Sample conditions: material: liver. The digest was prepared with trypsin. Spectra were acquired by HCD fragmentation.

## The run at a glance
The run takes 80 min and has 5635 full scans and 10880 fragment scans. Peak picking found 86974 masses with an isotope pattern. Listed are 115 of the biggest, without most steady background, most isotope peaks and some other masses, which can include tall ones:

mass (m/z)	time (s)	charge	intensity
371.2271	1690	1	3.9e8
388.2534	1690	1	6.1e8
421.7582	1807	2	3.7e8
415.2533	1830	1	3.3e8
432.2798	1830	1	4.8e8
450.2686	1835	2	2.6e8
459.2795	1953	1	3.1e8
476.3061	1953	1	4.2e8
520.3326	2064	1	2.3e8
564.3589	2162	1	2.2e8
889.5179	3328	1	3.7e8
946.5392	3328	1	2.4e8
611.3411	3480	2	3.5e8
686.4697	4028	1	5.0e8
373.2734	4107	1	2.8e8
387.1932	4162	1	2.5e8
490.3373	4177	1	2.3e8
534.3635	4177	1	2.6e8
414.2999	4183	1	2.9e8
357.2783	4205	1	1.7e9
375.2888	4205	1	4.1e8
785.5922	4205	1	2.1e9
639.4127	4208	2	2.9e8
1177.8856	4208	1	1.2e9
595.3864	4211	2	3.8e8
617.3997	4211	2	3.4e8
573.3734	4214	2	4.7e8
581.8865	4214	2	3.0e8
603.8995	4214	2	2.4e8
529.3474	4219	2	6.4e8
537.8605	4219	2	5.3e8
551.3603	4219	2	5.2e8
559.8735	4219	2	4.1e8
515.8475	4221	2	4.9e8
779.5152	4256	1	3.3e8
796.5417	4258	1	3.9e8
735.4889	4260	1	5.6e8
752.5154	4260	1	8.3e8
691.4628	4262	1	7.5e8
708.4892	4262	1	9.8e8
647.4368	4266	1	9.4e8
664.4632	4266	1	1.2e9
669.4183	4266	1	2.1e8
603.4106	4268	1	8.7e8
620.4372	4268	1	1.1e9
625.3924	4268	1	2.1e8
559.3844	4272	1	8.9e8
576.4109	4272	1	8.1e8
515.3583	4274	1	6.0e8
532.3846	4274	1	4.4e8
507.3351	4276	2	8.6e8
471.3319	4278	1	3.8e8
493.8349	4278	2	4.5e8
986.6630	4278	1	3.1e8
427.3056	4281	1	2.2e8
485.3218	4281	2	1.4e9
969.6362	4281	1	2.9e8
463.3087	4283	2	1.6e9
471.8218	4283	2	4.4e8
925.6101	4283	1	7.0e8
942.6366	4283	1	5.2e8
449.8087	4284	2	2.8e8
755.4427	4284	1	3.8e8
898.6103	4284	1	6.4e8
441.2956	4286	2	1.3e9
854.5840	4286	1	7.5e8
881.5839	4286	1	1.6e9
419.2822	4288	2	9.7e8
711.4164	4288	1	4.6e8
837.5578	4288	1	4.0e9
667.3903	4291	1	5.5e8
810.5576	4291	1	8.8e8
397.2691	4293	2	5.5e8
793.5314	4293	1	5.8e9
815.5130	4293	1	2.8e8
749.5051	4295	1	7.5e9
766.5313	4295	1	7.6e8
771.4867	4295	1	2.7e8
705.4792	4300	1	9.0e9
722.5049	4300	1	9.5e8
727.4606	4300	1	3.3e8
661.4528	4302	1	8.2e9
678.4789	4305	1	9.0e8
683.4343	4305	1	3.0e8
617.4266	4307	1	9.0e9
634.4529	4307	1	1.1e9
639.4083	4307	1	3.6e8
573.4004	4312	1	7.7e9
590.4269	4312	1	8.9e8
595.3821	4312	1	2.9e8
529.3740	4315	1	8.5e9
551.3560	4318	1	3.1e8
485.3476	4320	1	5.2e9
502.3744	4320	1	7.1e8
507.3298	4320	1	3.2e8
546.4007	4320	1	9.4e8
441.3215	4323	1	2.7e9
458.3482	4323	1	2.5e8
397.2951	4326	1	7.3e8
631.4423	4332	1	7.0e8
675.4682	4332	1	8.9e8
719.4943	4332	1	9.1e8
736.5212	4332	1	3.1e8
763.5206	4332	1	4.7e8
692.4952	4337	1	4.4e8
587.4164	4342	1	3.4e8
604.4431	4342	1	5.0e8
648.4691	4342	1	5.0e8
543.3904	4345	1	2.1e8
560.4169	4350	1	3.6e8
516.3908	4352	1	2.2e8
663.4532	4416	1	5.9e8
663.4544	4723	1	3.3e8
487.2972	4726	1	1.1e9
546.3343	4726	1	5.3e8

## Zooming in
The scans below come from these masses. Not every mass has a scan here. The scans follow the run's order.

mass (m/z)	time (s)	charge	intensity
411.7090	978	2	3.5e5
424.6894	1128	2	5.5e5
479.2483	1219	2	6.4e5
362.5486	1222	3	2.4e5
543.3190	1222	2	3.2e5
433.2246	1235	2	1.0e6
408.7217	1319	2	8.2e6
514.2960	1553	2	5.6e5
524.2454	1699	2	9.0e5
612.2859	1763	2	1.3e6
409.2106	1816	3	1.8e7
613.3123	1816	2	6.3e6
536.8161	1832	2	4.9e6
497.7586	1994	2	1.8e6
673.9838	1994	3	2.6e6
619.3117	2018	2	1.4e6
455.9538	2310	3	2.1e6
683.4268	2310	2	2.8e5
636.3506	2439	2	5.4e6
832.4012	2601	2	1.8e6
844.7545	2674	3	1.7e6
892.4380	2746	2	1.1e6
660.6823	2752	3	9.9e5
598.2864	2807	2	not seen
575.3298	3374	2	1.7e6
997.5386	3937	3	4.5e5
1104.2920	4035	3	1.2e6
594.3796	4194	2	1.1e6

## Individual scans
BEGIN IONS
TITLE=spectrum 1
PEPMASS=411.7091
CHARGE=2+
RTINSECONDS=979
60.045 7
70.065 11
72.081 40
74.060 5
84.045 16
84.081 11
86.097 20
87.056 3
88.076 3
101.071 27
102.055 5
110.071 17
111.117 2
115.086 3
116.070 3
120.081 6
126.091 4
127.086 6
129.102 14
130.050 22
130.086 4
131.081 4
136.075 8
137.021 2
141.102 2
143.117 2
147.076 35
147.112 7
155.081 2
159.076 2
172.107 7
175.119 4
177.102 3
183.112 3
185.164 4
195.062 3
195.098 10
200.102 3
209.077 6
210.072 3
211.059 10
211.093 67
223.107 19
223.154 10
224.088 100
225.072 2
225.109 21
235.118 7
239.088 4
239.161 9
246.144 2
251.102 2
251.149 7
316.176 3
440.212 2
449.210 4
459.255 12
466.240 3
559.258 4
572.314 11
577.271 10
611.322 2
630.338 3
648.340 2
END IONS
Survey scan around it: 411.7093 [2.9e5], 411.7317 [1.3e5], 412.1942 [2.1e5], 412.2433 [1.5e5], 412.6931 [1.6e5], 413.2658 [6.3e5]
Annotated peaks: y1 +Q (147.076) | y2 +V (246.144) | b2 +HP (235.118) | b4 +VD (449.210) | b4^2 (225.109) | b5 +Q (577.271) | y1-NH3 (130.050) | b3-H2O (316.176) | b5-H2O (559.258) | internal-PVDQ (440.212) | immonium P (70.065) | immonium V (72.081) | immonium Q-NH3 (84.045) | immonium Q (101.071) | immonium H (110.071)
Proposed sequence: HPVDQVQ
Match confidence: probable, 85%

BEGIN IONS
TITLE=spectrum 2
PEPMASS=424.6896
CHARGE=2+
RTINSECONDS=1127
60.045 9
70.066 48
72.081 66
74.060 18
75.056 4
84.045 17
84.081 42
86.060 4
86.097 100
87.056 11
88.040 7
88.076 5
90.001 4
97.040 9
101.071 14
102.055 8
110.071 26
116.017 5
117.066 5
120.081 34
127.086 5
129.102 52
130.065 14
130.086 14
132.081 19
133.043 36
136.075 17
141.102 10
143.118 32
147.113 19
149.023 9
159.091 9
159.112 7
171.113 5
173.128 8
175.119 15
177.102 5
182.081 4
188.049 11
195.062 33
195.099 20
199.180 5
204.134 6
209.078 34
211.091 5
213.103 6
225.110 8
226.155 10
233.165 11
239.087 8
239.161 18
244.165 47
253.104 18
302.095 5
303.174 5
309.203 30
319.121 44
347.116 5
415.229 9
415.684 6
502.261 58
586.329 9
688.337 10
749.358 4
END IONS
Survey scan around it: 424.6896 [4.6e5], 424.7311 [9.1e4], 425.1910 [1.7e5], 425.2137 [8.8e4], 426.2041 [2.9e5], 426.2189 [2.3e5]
Annotated peaks: y1 +K (147.113) | y2 +P (244.165) | y4 +GN (415.229) | y5 +S (502.261) | y6 +W (688.337) | b2 +C[Carbamidomethyl]W (347.116) | y1-H2O (129.102) | y1-NH3 (130.086) | y2-H2O (226.155) | a1 (133.043) | a2 (319.121) | precursor-H2O^2 (415.684) | immonium S (60.045) | immonium P (70.066) | immonium K-NH3 (84.081) | immonium N (87.056) | immonium W (159.091)
Proposed sequence: C[Carbamidomethyl]WSGNPK
Match confidence: confident, 98%

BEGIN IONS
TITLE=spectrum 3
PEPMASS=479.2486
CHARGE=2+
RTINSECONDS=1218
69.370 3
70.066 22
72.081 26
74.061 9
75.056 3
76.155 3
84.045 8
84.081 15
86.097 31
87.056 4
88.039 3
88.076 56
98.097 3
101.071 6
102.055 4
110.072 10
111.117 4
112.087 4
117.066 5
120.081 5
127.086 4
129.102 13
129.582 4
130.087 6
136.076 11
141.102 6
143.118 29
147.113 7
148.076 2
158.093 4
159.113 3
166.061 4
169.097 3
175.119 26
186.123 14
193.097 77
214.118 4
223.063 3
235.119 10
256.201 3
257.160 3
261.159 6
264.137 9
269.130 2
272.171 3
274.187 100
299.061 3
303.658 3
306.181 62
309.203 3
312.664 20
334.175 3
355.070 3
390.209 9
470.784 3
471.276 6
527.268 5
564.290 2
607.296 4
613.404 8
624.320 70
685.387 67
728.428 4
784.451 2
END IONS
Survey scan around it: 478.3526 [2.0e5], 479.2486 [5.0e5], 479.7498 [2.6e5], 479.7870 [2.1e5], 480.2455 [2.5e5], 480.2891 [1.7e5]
Annotated peaks: y1 +R (175.119) | y4 +SAG (390.209) | y5 +H (527.268) | y5^2 (264.137) | y6 +P (624.320) | y6^2 (312.664) | b3 +VSF (334.175) | y1-NH3 (158.093) | y6-NH3 (607.296) | y6-H2O^2 (303.658) | b2-H2O (169.097) | a2 (159.113) | a3 (306.181) | immonium P (70.066) | immonium V (72.081) | immonium H (110.072) | immonium R-NH3 (112.087) | immonium F (120.081)
Proposed sequence: VSFPHSAGR
Match confidence: probable, 95%

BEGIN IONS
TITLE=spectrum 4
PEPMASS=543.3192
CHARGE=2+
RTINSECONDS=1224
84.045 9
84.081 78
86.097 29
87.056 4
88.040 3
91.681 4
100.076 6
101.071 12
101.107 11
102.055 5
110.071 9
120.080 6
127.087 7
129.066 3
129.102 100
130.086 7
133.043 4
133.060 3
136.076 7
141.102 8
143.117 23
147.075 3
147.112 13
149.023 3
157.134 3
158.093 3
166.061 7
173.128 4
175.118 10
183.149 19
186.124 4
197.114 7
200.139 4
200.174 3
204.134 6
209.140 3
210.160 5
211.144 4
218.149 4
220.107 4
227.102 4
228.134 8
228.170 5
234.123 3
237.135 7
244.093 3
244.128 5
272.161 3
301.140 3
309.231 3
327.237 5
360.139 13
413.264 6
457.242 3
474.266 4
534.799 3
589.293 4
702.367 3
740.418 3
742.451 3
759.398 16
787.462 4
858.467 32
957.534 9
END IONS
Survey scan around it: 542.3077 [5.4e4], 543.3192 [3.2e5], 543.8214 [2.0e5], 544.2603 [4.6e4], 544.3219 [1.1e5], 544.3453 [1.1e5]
Annotated peaks: y1 +K (147.112) | y2 +A (218.149) | y4 +QQ (474.266) | y5 +D (589.293) | y7 +GL (759.398) | y8 +V (858.467) | y9 +V (957.534) | b2 +KV (228.170) | b3 +V (327.237) | y1-H2O (129.102) | y1-NH3 (130.086) | y2-H2O (200.139) | y4-NH3 (457.242) | b2-H2O (210.160) | b2-NH3 (211.144) | b3-H2O (309.231) | a1 (101.107) | a2 (200.174) | immonium Q-NH3 (84.045) | immonium K-NH3 (84.081) | immonium L/I (86.097) | immonium D (88.040) | immonium Q (101.071)
Proposed sequence: KVVGLDQQAK
Match confidence: confident, 99%

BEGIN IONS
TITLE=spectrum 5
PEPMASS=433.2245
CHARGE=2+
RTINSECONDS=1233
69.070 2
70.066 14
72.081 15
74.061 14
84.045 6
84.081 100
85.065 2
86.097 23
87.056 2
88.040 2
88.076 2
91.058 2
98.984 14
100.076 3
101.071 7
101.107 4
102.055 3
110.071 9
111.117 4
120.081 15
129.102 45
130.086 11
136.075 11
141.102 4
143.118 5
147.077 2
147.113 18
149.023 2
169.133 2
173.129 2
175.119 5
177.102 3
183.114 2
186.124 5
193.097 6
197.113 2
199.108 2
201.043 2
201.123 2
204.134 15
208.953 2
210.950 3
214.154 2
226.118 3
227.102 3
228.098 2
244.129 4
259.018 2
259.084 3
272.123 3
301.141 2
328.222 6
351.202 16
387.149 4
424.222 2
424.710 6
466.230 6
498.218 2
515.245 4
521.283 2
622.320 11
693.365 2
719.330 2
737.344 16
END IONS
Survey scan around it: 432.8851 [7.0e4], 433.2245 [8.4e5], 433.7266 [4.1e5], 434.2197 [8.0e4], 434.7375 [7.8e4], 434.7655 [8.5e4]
Annotated peaks: y1 +K (147.113) | y2 +G (204.134) | y3 +F (351.202) | y4 +D (466.230) | y6 +GV (622.320) | y7 +D (737.344) | b2 +KD (244.129) | b5 +GVD (515.245) | b7 +FG (719.330) | y1-H2O (129.102) | y1-NH3 (130.086) | y2-H2O (186.124) | b2-H2O (226.118) | b2-NH3 (227.102) | b5-NH3 (498.218) | a1 (101.107) | precursor-H2O^2 (424.222) | precursor-NH3^2 (424.710) | internal-DGV (272.123) | internal-DGVD (387.149) | immonium V (72.081) | immonium K-NH3 (84.081) | immonium D (88.040) | immonium F (120.081)
Proposed sequence: KDGVDFGK
Match confidence: confident, 99%

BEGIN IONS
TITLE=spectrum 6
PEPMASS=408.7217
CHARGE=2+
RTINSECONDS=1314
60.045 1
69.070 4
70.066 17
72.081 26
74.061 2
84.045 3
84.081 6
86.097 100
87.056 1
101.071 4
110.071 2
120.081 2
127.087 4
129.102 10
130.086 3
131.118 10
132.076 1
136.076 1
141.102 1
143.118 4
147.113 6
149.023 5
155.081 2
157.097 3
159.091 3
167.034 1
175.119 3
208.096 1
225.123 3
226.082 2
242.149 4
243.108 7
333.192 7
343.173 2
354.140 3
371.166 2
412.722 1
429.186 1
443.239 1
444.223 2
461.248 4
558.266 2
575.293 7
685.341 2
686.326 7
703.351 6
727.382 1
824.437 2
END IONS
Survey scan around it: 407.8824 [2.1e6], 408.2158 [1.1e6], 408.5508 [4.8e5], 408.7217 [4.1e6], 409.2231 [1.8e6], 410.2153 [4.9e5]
Annotated peaks: y1 +R (175.119) | y3 +GT (333.192) | y4 +Q (461.248) | y5 +N (575.293) | b2 +[Carbamidomethyl]-AL (242.149) | y4-H2O (443.239) | y4-NH3 (444.223) | y5-NH3 (558.266) | a1 (101.071) | internal-NQ (243.108) | immonium T (74.061) | immonium Q-NH3 (84.045) | immonium L/I (86.097) | immonium N (87.056)
Proposed sequence: [Carbamidomethyl]-ALNQGTR
Match confidence: possible, 55%
Lower-ranked matches: IQHYAGK [unlikely, 5%]

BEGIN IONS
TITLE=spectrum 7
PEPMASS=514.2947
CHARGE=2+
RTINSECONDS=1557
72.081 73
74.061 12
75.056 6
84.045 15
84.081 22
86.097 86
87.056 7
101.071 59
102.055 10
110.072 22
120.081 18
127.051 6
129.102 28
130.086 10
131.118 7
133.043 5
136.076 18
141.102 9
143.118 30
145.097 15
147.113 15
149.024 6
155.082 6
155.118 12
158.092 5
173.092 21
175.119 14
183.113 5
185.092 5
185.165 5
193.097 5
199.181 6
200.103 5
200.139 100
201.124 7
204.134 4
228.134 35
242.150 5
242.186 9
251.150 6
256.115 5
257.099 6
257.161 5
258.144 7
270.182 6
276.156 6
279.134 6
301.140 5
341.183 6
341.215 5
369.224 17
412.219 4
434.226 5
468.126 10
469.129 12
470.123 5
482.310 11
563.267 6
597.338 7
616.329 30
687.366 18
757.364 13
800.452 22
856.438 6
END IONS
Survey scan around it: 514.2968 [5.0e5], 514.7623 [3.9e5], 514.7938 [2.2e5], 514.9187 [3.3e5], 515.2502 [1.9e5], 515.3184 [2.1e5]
Annotated peaks: y1 +K (147.113) | y2 +E (276.156) | y6 (616.329) | y7 +A (687.366) | y8 +I (800.452) | b2 +[Carbamidomethyl]-AV (228.134) | b3 +I (341.215) | y1-H2O (129.102) | y1-NH3 (130.086) | y2-H2O (258.144) | a1 (101.071) | a2 (200.139) | internal-PS (185.092) | internal-PSGV (341.183) | immonium V (72.081) | immonium E-H2O (84.045) | immonium K-NH3 (84.081) | immonium L/I (86.097) | immonium E (102.055)
Proposed sequence: [Carbamidomethyl]-AVIAPSGVEK
Match confidence: possible, 55%

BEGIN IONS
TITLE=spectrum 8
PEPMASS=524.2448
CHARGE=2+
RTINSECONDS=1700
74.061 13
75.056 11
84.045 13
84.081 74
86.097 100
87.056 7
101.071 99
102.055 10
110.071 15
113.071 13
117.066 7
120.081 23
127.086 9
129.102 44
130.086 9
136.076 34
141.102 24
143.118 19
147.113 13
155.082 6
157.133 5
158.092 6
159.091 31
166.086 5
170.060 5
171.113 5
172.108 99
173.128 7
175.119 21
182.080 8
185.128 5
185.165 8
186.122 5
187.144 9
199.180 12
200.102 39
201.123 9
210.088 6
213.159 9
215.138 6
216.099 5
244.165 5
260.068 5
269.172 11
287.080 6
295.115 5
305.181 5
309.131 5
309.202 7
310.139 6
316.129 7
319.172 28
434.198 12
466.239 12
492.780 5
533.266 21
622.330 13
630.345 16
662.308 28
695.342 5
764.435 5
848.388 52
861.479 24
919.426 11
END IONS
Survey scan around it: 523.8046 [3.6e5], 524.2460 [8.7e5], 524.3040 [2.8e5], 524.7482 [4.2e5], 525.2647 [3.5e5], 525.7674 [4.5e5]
Annotated peaks: y1 +R (175.119) | y3 +SG (319.172) | y4 +D (434.198) | y5 +V (533.266) | y6 +E (662.308) | y7 +W (848.388) | y8 +A (919.426) | b2 +[Carbamidomethyl]-AA (200.102) | y1-NH3 (158.092) | a1 (101.071) | a2 (172.108) | immonium E-H2O (84.045) | immonium E (102.055) | immonium W (159.091)
Proposed sequence: [Carbamidomethyl]-AAWEVDSGR
Match confidence: probable, 85%

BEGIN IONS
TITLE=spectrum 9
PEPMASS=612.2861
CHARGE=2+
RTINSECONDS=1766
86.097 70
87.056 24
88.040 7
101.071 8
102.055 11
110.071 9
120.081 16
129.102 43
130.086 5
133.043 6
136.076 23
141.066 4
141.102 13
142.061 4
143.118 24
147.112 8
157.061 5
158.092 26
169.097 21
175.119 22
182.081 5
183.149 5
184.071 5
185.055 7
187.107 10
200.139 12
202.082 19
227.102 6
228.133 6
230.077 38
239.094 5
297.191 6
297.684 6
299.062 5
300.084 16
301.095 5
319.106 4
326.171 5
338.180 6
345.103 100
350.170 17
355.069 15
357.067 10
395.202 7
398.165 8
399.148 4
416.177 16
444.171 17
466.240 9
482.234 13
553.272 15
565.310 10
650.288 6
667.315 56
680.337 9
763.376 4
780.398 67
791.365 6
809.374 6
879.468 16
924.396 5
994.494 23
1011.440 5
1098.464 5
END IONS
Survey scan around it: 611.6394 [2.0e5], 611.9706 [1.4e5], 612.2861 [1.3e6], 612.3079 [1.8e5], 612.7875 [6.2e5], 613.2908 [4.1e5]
Annotated peaks: y1 +R (175.119) | y2 +Y (338.180) | y3 +G (395.202) | y4 +S (482.234) | y5 +A (553.272) | y6 +N (667.315) | y7 +I (780.398) | y8 +V (879.468) | y9 +D (994.494) | b2 +[Carbamidomethyl]-GD (230.077) | b3 +D (345.103) | b4 +V (444.171) | y1-NH3 (158.092) | y6-NH3 (650.288) | y7-NH3 (763.376) | a1 (87.056) | a2 (202.082) | a4 (416.177) | internal-IN-CO (200.139) | internal-IN (228.133) | immonium L/I (86.097) | immonium D (88.040) | immonium Y (136.076)
Proposed sequence: [Carbamidomethyl]-GDDVINASGYR
Match confidence: likely, 75%

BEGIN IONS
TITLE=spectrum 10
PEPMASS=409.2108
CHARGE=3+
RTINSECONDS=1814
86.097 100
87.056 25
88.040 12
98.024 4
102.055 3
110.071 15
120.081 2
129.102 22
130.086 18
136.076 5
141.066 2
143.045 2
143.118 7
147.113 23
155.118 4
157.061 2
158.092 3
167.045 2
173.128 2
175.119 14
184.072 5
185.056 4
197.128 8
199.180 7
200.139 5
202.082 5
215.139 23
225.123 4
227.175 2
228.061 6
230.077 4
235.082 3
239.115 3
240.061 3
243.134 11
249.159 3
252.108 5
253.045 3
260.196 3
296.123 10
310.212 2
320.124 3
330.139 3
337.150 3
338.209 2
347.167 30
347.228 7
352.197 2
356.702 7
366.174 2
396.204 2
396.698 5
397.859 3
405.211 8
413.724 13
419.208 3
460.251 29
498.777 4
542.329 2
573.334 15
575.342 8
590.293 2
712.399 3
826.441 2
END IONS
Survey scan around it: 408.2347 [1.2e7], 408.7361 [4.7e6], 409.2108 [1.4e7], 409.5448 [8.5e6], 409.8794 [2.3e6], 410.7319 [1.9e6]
Annotated peaks: y1 +K (147.113) | y2 +L (260.196) | y3 +S (347.228) | y5 +LD (575.342) | y6 +H (712.399) | y6^2 (356.702) | y7 +N (826.441) | y7^2 (413.724) | y9^2 +GL (498.777) | b2 +ND (230.077) | y1-H2O (129.102) | y1-NH3 (130.086) | y7-NH3^2 (405.211) | a1 (87.056) | a2 (202.082) | internal-NH (252.108) | internal-HLD (366.174) | immonium L/I (86.097) | immonium D (88.040) | immonium H (110.071)
Proposed sequence: NDGLNHLDSLK
Match confidence: confident, 99%

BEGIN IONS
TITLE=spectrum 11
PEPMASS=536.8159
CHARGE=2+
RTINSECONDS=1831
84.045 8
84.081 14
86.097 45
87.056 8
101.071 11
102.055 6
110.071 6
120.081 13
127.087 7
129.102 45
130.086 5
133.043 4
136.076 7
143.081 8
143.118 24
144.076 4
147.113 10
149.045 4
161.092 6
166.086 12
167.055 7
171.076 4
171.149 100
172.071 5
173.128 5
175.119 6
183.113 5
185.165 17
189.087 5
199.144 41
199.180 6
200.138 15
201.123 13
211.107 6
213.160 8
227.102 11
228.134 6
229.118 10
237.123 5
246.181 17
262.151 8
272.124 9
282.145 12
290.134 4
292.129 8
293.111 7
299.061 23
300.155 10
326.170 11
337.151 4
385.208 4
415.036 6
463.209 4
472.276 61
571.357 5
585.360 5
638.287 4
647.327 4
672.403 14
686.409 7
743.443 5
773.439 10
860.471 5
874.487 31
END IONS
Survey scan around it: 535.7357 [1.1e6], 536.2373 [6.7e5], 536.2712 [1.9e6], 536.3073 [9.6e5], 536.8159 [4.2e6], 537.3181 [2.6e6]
Annotated peaks: y1 +K (147.113) | y2 +V (246.181) | y4 +PE (472.276) | y5 +I (585.360) | y6 +T (686.409) | y7 +S (773.439) | y8 +T (874.487) | b2 +VV (199.144) | y1-H2O (129.102) | y1-NH3 (130.086) | a2 (171.149) | internal-TS-CO (161.092) | internal-TS-H2O (171.076) | internal-VT-CO (173.128) | internal-VT-H2O (183.113) | internal-TS (189.087) | internal-VT (201.123) | internal-EV-H2O (211.107) | internal-PE (227.102) | internal-EV (229.118) | internal-TST-H2O (272.124) | internal-TST (290.134) | internal-PEV (326.170) | immonium E-H2O (84.045) | immonium K-NH3 (84.081) | immonium L/I (86.097) | immonium E (102.055)
Proposed sequence: VVTSTIPEVK
Match confidence: confident, 99%

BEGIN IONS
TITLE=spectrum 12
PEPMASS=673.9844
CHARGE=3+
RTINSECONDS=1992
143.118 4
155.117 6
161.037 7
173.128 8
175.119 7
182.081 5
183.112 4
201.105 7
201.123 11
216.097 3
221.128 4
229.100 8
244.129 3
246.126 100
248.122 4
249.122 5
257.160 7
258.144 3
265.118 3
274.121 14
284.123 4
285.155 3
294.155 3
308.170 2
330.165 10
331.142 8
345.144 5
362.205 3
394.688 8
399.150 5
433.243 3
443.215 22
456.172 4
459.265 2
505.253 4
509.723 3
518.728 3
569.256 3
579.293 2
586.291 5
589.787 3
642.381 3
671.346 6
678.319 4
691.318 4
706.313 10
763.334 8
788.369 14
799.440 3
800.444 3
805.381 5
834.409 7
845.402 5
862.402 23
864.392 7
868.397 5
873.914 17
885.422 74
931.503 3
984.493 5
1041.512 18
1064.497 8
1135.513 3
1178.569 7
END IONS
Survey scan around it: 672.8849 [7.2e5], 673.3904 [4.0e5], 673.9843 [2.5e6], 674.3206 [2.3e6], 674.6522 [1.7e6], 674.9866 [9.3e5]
Annotated peaks: y1 +R (175.119) | y4 +C[Carbamidomethyl]AV (505.253) | y6 +GE (691.318) | y7 +P (788.369) | y7^2 (394.688) | y8 +P (885.422) | y8^2 (443.215) | y9 +V (984.493) | y10 +G (1041.512) | y11 +H (1178.569) | y11^2 (589.787) | y16^2 (845.402) | y17^2 +G (873.914) | b2 +C[Carbamidomethyl]I (274.121) | b3 +G (331.142) | b10^2 (518.728) | b11 +V (1135.513) | y2-NH3 (257.160) | y8-NH3 (868.397) | b10-H2O^2 (509.723) | a2 (246.126) | internal-GPE (284.123) | internal-HGV (294.155) | internal-LHG (308.170) | internal-PEGD (399.150)
Proposed sequence: C[Carbamidomethyl]IGPEGDLHGVPPGEC[Carbamidomethyl]AVR
Match confidence: confident, 99%

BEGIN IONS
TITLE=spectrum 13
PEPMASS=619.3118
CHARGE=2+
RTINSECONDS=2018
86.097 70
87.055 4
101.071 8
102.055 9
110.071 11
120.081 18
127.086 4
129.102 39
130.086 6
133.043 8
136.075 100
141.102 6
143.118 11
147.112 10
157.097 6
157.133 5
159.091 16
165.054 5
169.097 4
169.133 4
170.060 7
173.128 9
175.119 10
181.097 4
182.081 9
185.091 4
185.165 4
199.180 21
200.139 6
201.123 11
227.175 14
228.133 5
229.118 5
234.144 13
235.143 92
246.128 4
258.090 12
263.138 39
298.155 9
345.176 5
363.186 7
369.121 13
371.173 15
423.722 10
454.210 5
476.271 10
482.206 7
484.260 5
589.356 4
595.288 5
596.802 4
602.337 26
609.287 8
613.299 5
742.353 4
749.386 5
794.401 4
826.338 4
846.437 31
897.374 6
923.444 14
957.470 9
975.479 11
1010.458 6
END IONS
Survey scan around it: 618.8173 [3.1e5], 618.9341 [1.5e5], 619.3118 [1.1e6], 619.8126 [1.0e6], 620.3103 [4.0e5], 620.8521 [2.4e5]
Annotated peaks: y1 +K (147.112) | y2 +S (234.144) | y3 +E (363.186) | y4 +I (476.271) | y5 +I (589.356) | y6 +C[Carbamidomethyl] (749.386) | y7 +P (846.437) | y7^2 (423.722) | y8 +E (975.479) | b2 +YV (263.138) | y1-H2O (129.102) | y1-NH3 (130.086) | y3-H2O (345.176) | y8-H2O (957.470) | a2 (235.143) | internal-II-CO (199.180) | internal-VE-CO (201.123) | internal-II (227.175) | internal-VE (229.118) | internal-PC[Carbamidomethyl] (258.090) | internal-PC[Carbamidomethyl]I (371.173) | internal-PC[Carbamidomethyl]II (484.260) | internal-PC[Carbamidomethyl]IIE (613.299) | immonium L/I (86.097) | immonium E (102.055) | immonium C(cam) (133.043) | immonium Y (136.075)
Proposed sequence: YVEPC[Carbamidomethyl]IIESK
Match confidence: confident, 99%

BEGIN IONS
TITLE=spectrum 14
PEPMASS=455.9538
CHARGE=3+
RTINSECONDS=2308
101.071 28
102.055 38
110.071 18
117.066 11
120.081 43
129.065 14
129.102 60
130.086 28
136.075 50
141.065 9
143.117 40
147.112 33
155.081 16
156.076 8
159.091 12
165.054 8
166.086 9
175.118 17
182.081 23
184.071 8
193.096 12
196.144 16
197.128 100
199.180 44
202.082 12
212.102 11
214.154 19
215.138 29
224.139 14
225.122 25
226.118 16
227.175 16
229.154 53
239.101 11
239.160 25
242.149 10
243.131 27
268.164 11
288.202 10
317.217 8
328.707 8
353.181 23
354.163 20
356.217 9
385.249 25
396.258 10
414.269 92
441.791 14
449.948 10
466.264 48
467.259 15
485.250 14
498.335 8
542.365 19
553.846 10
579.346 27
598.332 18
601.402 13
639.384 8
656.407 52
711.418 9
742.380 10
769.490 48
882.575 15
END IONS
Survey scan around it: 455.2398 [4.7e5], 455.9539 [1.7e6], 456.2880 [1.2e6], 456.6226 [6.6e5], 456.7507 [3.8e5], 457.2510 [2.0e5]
Annotated peaks: y1 +K (147.112) | y3 +GL (317.217) | y4 +P (414.269) | y5 +K (542.365) | y6 +N (656.407) | y6^2 (328.707) | y7 +L (769.490) | y7^2 (385.249) | y8 +I (882.575) | y8^2 (441.791) | y9^2 +L (498.335) | b2 +QL (242.149) | y1-H2O (129.102) | y1-NH3 (130.086) | y4-H2O (396.258) | y6-NH3 (639.384) | y10-H2O^2 (553.846) | b2-H2O (224.139) | b2-NH3 (225.122) | b3-H2O (353.181) | b3-NH3 (354.163) | b4-H2O (466.264) | b5-H2O (579.346) | a1 (101.071) | a2 (214.154) | precursor-H2O^3 (449.948) | internal-PG (155.081) | internal-LI-CO (199.180) | internal-LE-CO (215.138) | internal-LI (227.175) | internal-LE (243.131) | internal-PGL (268.164) | internal-LEL (356.217) | immonium E (102.055)
Proposed sequence: QLELILNKPGLK
Match confidence: confident, 99%

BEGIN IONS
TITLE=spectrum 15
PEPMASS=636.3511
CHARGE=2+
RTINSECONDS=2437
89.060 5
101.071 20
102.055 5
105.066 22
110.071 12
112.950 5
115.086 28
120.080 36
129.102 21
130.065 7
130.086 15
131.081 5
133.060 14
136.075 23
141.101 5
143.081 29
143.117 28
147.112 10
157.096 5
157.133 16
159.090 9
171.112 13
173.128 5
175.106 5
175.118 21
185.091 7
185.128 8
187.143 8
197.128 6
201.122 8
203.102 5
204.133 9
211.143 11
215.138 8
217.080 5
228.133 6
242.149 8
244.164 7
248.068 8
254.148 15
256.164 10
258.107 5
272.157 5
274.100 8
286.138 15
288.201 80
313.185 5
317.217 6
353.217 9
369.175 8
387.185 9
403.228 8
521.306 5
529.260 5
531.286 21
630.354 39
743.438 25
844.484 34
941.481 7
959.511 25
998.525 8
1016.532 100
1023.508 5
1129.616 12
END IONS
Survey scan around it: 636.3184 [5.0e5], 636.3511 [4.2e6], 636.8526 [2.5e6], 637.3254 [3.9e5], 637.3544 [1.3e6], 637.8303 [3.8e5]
Annotated peaks: y1 +R (175.118) | y2 +I (288.201) | y3 +D (403.228) | y4 +Q (531.286) | y5 +V (630.354) | y6 +L (743.438) | y7 +T (844.484) | y8 +D (959.511) | y9 +G (1016.532) | y10 +I (1129.616) | b2 +AA (143.081) | b3 +I (256.164) | b4 +G (313.185) | b6 +DT (529.260) | y9-H2O (998.525) | a2 (115.086) | internal-IG-CO (143.117) | internal-AI-CO (157.133) | internal-IG (171.112) | internal-AI (185.128) | internal-TL-CO (187.143) | internal-TL-H2O (197.128) | internal-TL (215.138) | internal-DT (217.080) | internal-VQ (228.133) | internal-AIG (242.149) | internal-GDT (274.100) | internal-IGD (286.138) | internal-IGDT (387.185) | immonium Q (101.071)
Proposed sequence: AAIGDTLVQDIR
Match confidence: confident, 99%

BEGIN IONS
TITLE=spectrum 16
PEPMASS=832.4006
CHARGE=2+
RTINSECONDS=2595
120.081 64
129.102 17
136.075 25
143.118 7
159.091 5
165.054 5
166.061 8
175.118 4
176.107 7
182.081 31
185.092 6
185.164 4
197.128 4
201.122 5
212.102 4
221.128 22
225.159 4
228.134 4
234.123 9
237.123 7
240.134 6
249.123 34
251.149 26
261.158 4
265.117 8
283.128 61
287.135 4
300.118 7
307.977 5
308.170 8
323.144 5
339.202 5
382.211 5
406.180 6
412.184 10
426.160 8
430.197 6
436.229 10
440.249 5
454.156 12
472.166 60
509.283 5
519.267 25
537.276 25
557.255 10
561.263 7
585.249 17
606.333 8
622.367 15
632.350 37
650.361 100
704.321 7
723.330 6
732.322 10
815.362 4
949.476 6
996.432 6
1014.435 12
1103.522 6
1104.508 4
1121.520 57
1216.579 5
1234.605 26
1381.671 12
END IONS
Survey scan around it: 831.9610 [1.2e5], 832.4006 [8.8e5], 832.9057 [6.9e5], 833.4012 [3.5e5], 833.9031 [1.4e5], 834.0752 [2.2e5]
Annotated peaks: y1 +Y (182.081) | y2 +T (283.128) | y3 +F (430.197) | y9 (1014.435) | b2 +IH (251.149) | b3 +G (308.170) | b4 +Q (436.229) | b5 +T (537.276) | b6 +I (650.361) | b9 +PSD (949.476) | b11 +GD (1121.520) | b11^2 (561.263) | b12 +I (1234.605) | b13 +F (1381.671) | y2-H2O (265.117) | y3-H2O (412.184) | y9-H2O (996.432) | b5-H2O (519.267) | b6-H2O (632.350) | a5 (509.283) | a6 (622.367) | internal-PS (185.092) | internal-FT-CO (221.128) | internal-FT (249.123) | internal-IF (261.158) | internal-GQT (287.135) | internal-PSD (300.118) | internal-HGQ (323.144) | internal-QTIP (440.249) | internal-PSDGD (472.166) | internal-PSDGDI (585.249) | immonium F (120.081) | immonium Y (136.075)
Proposed sequence: IHGQTIPSDGDIFTY
Match confidence: confident, 99%

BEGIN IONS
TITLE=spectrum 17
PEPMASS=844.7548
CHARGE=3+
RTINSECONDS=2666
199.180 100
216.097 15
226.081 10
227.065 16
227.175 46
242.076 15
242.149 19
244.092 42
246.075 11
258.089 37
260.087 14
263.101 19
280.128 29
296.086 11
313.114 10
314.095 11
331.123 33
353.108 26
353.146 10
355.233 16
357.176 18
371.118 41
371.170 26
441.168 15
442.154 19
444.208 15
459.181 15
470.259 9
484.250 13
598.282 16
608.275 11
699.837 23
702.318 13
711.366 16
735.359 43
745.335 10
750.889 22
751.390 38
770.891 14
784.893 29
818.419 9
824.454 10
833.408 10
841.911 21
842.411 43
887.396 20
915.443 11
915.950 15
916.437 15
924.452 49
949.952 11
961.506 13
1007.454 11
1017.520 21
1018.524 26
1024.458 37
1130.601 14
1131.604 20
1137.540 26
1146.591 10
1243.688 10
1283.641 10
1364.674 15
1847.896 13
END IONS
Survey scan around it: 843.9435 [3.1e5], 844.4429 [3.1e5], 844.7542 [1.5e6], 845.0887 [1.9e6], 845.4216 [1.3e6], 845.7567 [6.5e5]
Annotated peaks: y2 +NF (280.128) | y6 (702.318) | y8 +GQ (887.396) | y9 +H (1024.458) | y10 +I (1137.540) | y12 +NI (1364.674) | y15^2 +GTL (818.419) | y17 +PD (1847.896) | y17^2 (924.452) | b2 +LL (227.175) | b3 +Q (355.233) | b4 +D (470.259) | y2-NH3 (263.101) | y17-H2O^2 (915.443) | a2 (199.180) | internal-SGA (216.097) | internal-DSG-H2O (242.076) | internal-DSG (260.087) | internal-QDS-H2O (313.114) | internal-QDS (331.123) | internal-LQD (357.176) | internal-LQDS (444.208) | internal-PDGTLN (598.282) | y17-H2O^2+i (915.950)
Proposed sequence: LLQDSGAPDGTLNIIHGQHDAVNF
Match confidence: probable, 90%

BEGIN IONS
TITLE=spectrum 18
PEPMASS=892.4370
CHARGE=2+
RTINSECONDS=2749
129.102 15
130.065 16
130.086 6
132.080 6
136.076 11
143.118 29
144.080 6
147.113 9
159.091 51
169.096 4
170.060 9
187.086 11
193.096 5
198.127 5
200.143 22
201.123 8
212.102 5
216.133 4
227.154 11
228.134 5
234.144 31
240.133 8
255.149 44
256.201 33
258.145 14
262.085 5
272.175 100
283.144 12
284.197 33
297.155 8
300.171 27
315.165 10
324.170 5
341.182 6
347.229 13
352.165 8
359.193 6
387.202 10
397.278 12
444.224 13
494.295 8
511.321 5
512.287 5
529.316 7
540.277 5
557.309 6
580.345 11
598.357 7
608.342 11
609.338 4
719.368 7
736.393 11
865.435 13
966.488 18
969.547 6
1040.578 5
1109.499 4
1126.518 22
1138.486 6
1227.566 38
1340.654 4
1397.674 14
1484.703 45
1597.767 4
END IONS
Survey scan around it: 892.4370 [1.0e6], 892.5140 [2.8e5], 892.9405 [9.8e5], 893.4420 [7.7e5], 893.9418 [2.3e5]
Annotated peaks: y1 +K (147.113) | y2 +S (234.144) | y3 +I (347.229) | y4 +F (494.295) | y5 +N (608.342) | y6 +Q (736.393) | y7 +E (865.435) | y8 +T (966.488) | y9 +C[Carbamidomethyl] (1126.518) | y10 +T (1227.566) | y11 +L (1340.654) | y12 +G (1397.674) | y13 +S (1484.703) | b2 +WL (300.171) | b3 +S (387.202) | b4 +G (444.224) | b5 +L (557.309) | y1-H2O (129.102) | y1-NH3 (130.086) | y2-H2O (216.133) | y6-NH3 (719.368) | y9-NH3 (1109.499) | a2 (272.175) | a5 (529.316) | internal-LS (201.123) | internal-LSG-H2O (240.133) | internal-LSG (258.145) | internal-TC[Carbamidomethyl] (262.085) | internal-SGLT (359.193) | immonium W (159.091)
Proposed sequence: WLSGLTC[Carbamidomethyl]TEQNFISK
Match confidence: confident, 99%

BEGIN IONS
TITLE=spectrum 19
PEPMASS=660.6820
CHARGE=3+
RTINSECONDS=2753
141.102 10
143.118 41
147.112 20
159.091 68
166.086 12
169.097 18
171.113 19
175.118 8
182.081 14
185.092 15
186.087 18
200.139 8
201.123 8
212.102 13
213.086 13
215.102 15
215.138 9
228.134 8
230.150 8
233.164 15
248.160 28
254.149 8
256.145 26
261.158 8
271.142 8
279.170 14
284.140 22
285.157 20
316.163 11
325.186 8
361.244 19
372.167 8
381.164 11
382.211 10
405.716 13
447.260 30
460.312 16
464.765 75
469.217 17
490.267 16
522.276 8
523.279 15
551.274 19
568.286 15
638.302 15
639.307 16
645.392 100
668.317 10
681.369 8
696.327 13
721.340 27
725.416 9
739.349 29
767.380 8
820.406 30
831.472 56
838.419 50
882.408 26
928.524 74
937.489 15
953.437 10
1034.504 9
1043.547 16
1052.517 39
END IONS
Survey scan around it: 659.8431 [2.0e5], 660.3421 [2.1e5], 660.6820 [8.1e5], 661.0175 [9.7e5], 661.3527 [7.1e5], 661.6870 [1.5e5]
Annotated peaks: y1 +K (147.112) | y2 +T (248.160) | y3 +L (361.244) | y4 +V (460.312) | y6 +GQ (645.392) | y7 +W (831.472) | y8 +P (928.524) | y8^2 (464.765) | y9 +D (1043.547) | y9^2 (522.276) | b2 +VA (171.113) | b5 +WGH (551.274) | b6 +S (638.302) | b7 +T (739.349) | b8 +V (838.419) | b9 +V (937.489) | b10 +D (1052.517) | y2-H2O (230.150) | b7-H2O (721.340) | b8-H2O (820.406) | b10-H2O (1034.504) | a2 (143.118) | a5 (523.279) | internal-DP-CO (185.092) | internal-GQ (186.087) | internal-QV-CO (200.139) | internal-TV (201.123) | internal-DP (213.086) | internal-VD (215.102) | internal-LT (215.138) | internal-QV (228.134) | internal-PW-CO (256.145) | internal-PW (284.140) | internal-GQV (285.157) | internal-WGQ (372.167) | internal-WGH (381.164) | internal-PWGQ (469.217) | internal-PWGQV (568.286) | internal-PWGQVL (681.369) | immonium W (159.091)
Proposed sequence: VAWGHSTVVDPWGQVLTK
Match confidence: confident, 99%

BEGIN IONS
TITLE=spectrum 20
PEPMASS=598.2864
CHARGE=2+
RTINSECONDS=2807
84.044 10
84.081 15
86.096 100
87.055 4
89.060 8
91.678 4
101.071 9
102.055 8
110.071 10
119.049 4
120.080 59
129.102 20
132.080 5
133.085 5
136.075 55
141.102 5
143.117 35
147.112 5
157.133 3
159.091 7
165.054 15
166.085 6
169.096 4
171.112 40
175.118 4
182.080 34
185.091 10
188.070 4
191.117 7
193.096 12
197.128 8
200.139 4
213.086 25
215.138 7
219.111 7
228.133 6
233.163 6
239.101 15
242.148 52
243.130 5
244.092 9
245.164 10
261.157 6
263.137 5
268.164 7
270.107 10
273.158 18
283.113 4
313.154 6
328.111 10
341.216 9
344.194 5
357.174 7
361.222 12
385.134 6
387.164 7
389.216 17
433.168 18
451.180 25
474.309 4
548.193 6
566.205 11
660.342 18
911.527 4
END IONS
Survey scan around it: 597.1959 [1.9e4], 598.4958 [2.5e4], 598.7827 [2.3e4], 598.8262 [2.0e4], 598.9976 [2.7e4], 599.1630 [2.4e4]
Annotated peaks: y1 +Y (182.080) | y2 +G (239.101) | y4 +PD (451.180) | y5 +D (566.205) | b2 +GL (171.112) | b3 +A (242.148) | b4 +F (389.216) | y4-H2O (433.168) | y5-H2O (548.193) | a2 (143.117) | a4 (361.222) | internal-DP-CO (185.091) | internal-AF-CO (191.117) | internal-DP (213.086) | internal-AF (219.111) | internal-FI-CO (233.163) | internal-QD (244.092) | internal-FI (261.157) | internal-PDG (270.107) | internal-DPD (328.111) | internal-IQD (357.174) | internal-DPDG (385.134) | immonium Q-NH3 (84.044) | immonium L/I (86.096) | immonium Q (101.071) | immonium F (120.080) | immonium Y (136.075)
Proposed sequence: GLAFIQDPDGY
Match confidence: confident, 99%

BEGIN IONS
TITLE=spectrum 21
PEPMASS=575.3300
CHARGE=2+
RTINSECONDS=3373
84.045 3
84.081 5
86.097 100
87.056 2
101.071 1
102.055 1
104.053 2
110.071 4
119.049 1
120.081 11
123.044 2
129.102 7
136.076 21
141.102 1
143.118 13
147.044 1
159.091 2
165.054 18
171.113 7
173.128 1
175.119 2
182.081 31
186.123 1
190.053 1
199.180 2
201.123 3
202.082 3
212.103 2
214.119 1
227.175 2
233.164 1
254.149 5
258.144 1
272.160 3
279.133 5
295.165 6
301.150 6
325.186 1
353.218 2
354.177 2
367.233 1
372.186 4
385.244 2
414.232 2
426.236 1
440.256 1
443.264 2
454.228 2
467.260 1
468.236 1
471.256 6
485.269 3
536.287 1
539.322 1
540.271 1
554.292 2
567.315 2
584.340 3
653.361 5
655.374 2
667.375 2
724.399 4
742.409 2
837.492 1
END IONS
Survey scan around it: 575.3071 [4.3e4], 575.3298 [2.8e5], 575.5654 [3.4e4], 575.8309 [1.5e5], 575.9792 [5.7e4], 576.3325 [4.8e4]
Annotated peaks: y1 +Y (182.081) | y2 +I (295.165) | b2 +AV (171.113) | b3 +S (258.144) | b4 +N (372.186) | b5 +V (471.256) | b6 +I (584.340) | b7 +A (655.374) | b8 +S (742.409) | b4-H2O (354.177) | b5-NH3 (454.228) | b6-NH3 (567.315) | b8-H2O (724.399) | a2 (143.118) | a5 (443.264) | internal-SL-CO (173.128) | internal-NV-CO (186.123) | internal-LI-CO (199.180) | internal-SL (201.123) | internal-SN (202.082) | internal-NV (214.119) | internal-LI (227.175) | internal-IAS-H2O (254.149) | internal-IAS (272.160) | internal-VSN (301.150) | internal-IASL (385.244) | internal-SNVI (414.232) | immonium L/I (86.097) | immonium N (87.056) | immonium Y (136.076)
Proposed sequence: AVSNVIASLIY
Match confidence: confident, 99%

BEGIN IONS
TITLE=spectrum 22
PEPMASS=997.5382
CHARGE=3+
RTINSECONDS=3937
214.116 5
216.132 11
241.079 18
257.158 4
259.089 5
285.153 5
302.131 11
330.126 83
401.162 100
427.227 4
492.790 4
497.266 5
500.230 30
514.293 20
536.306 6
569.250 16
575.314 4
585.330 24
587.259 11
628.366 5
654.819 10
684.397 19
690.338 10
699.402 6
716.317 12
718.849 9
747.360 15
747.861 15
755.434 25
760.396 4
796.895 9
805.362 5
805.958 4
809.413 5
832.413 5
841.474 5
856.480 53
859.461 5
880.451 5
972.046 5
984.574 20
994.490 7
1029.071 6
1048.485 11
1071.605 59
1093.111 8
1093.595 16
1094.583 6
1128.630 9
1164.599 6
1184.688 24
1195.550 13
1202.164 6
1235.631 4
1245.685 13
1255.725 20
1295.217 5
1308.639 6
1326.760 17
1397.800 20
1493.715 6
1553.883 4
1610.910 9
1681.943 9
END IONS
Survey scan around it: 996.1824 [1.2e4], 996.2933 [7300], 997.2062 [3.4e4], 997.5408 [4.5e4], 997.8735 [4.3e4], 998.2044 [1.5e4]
Annotated peaks: y11^2 (690.338) | b10 (1071.605) | b11 +L (1184.688) | b12 +A (1255.725)
Proposed sequence: EVDIFALGLILAELLHTC[Carbamidomethyl]FTESEKIK with an M+1 precursor
Match confidence: unlikely, 30%
Lower-ranked matches: VTQRSVSPSPIPFLSQSDQNAPPIRLR [unlikely, 10%]

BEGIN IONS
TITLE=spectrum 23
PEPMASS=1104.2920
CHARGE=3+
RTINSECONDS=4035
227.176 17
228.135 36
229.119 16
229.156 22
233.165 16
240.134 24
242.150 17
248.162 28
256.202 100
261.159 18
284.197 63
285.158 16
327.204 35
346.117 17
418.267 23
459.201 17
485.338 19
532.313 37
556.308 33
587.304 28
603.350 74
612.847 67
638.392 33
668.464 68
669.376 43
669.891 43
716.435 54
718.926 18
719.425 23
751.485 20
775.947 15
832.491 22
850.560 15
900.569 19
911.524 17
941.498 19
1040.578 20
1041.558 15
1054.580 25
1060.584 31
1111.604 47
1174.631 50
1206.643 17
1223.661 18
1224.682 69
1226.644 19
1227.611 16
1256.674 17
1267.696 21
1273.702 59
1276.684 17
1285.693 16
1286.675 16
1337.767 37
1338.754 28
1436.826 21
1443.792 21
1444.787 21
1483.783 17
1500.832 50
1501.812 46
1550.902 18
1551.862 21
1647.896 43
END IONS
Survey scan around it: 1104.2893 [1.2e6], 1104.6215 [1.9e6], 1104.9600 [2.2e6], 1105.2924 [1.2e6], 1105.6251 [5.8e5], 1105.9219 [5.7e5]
Annotated peaks: y2 +TK (248.162) | y4 +GI (418.267) | y5 +N (532.313) | y6 +A (603.350) | y7 +I (716.435) | y9 +AI (900.569) | y10 +C[Carbamidomethyl] (1060.584) | y11 +N (1174.631) | y12 +V (1273.702) | y14 +GI (1443.792) | y15 +G (1500.832) | y16 +F (1647.896) | b2 +[Carbamidomethyl]-LL (284.197) | b5 +TSD (587.304) | b8 +PKV (911.524) | b9 +E (1040.578) | b10 +A (1111.604) | b10^2 (556.308) | b11 +I (1224.682) | b11^2 (612.847) | b12 +L (1337.767) | b13 +V (1436.826) | b13^2 (718.926) | b14 +N (1550.902) | b14^2 (775.947) | b15^2 +I (832.491) | y12-NH3 (1256.674) | y15-NH3 (1483.783) | a2 (256.202) | internal-IL (227.176) | internal-NI (228.135) | internal-VE (229.119) | internal-IF-CO (233.165) | internal-IF (261.159) | internal-NGI (285.158) | internal-LVN (327.204) | internal-NC[Carbamidomethyl]A (346.117) | internal-PKVEAI (638.392) | b13^2+i (719.425) | y14+i (1444.787)
Proposed sequence: [Carbamidomethyl]-LLTSDPKVEAILVNIFGGIVNC[Carbamidomethyl]AIIANGITK
Match confidence: unlikely, 15%
Lower-ranked matches: LLTSD[Carbamidomethyl]PKVEAILVNIFGGIVNC[Carbamidomethyl]AIIANGITK [unlikely, 15%]

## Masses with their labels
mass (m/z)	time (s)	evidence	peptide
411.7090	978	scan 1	HPVDQVQ
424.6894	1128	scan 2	C[Carbamidomethyl]WSGNPK
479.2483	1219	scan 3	VSFPHSAGR
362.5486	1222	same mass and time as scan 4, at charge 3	KVVGLDQQAK
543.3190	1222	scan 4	KVVGLDQQAK
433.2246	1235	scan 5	KDGVDFGK
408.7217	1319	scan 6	[Carbamidomethyl]-ALNQGTR (uncertain)
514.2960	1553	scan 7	[Carbamidomethyl]-AVIAPSGVEK (uncertain)
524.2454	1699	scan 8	[Carbamidomethyl]-AAWEVDSGR
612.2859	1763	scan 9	[Carbamidomethyl]-GDDVINASGYR (uncertain)
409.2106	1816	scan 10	NDGLNHLDSLK
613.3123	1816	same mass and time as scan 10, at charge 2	NDGLNHLDSLK
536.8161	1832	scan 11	VVTSTIPEVK
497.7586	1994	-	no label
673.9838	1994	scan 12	C[Carbamidomethyl]IGPEGDLHGVPPGEC[Carbamidomethyl]AVR
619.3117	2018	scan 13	YVEPC[Carbamidomethyl]IIESK
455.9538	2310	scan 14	QLELILNKPGLK
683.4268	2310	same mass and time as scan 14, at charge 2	QLELILNKPGLK
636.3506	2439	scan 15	AAIGDTLVQDIR
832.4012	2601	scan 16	IHGQTIPSDGDIFTY
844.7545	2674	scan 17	LLQDSGAPDGTLNIIHGQHDAVNF
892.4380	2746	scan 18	WLSGLTC[Carbamidomethyl]TEQNFISK
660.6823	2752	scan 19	VAWGHSTVVDPWGQVLTK
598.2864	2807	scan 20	GLAFIQDPDGY
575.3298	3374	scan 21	AVSNVIASLIY
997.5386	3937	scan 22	EVDIFALGLILAELLHTC[Carbamidomethyl]FTESEKIK with an M+1 precursor (only a guess)
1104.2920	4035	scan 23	[Carbamidomethyl]-LLTSDPKVEAILVNIFGGIVNC[Carbamidomethyl]AIIANGITK (only a guess)
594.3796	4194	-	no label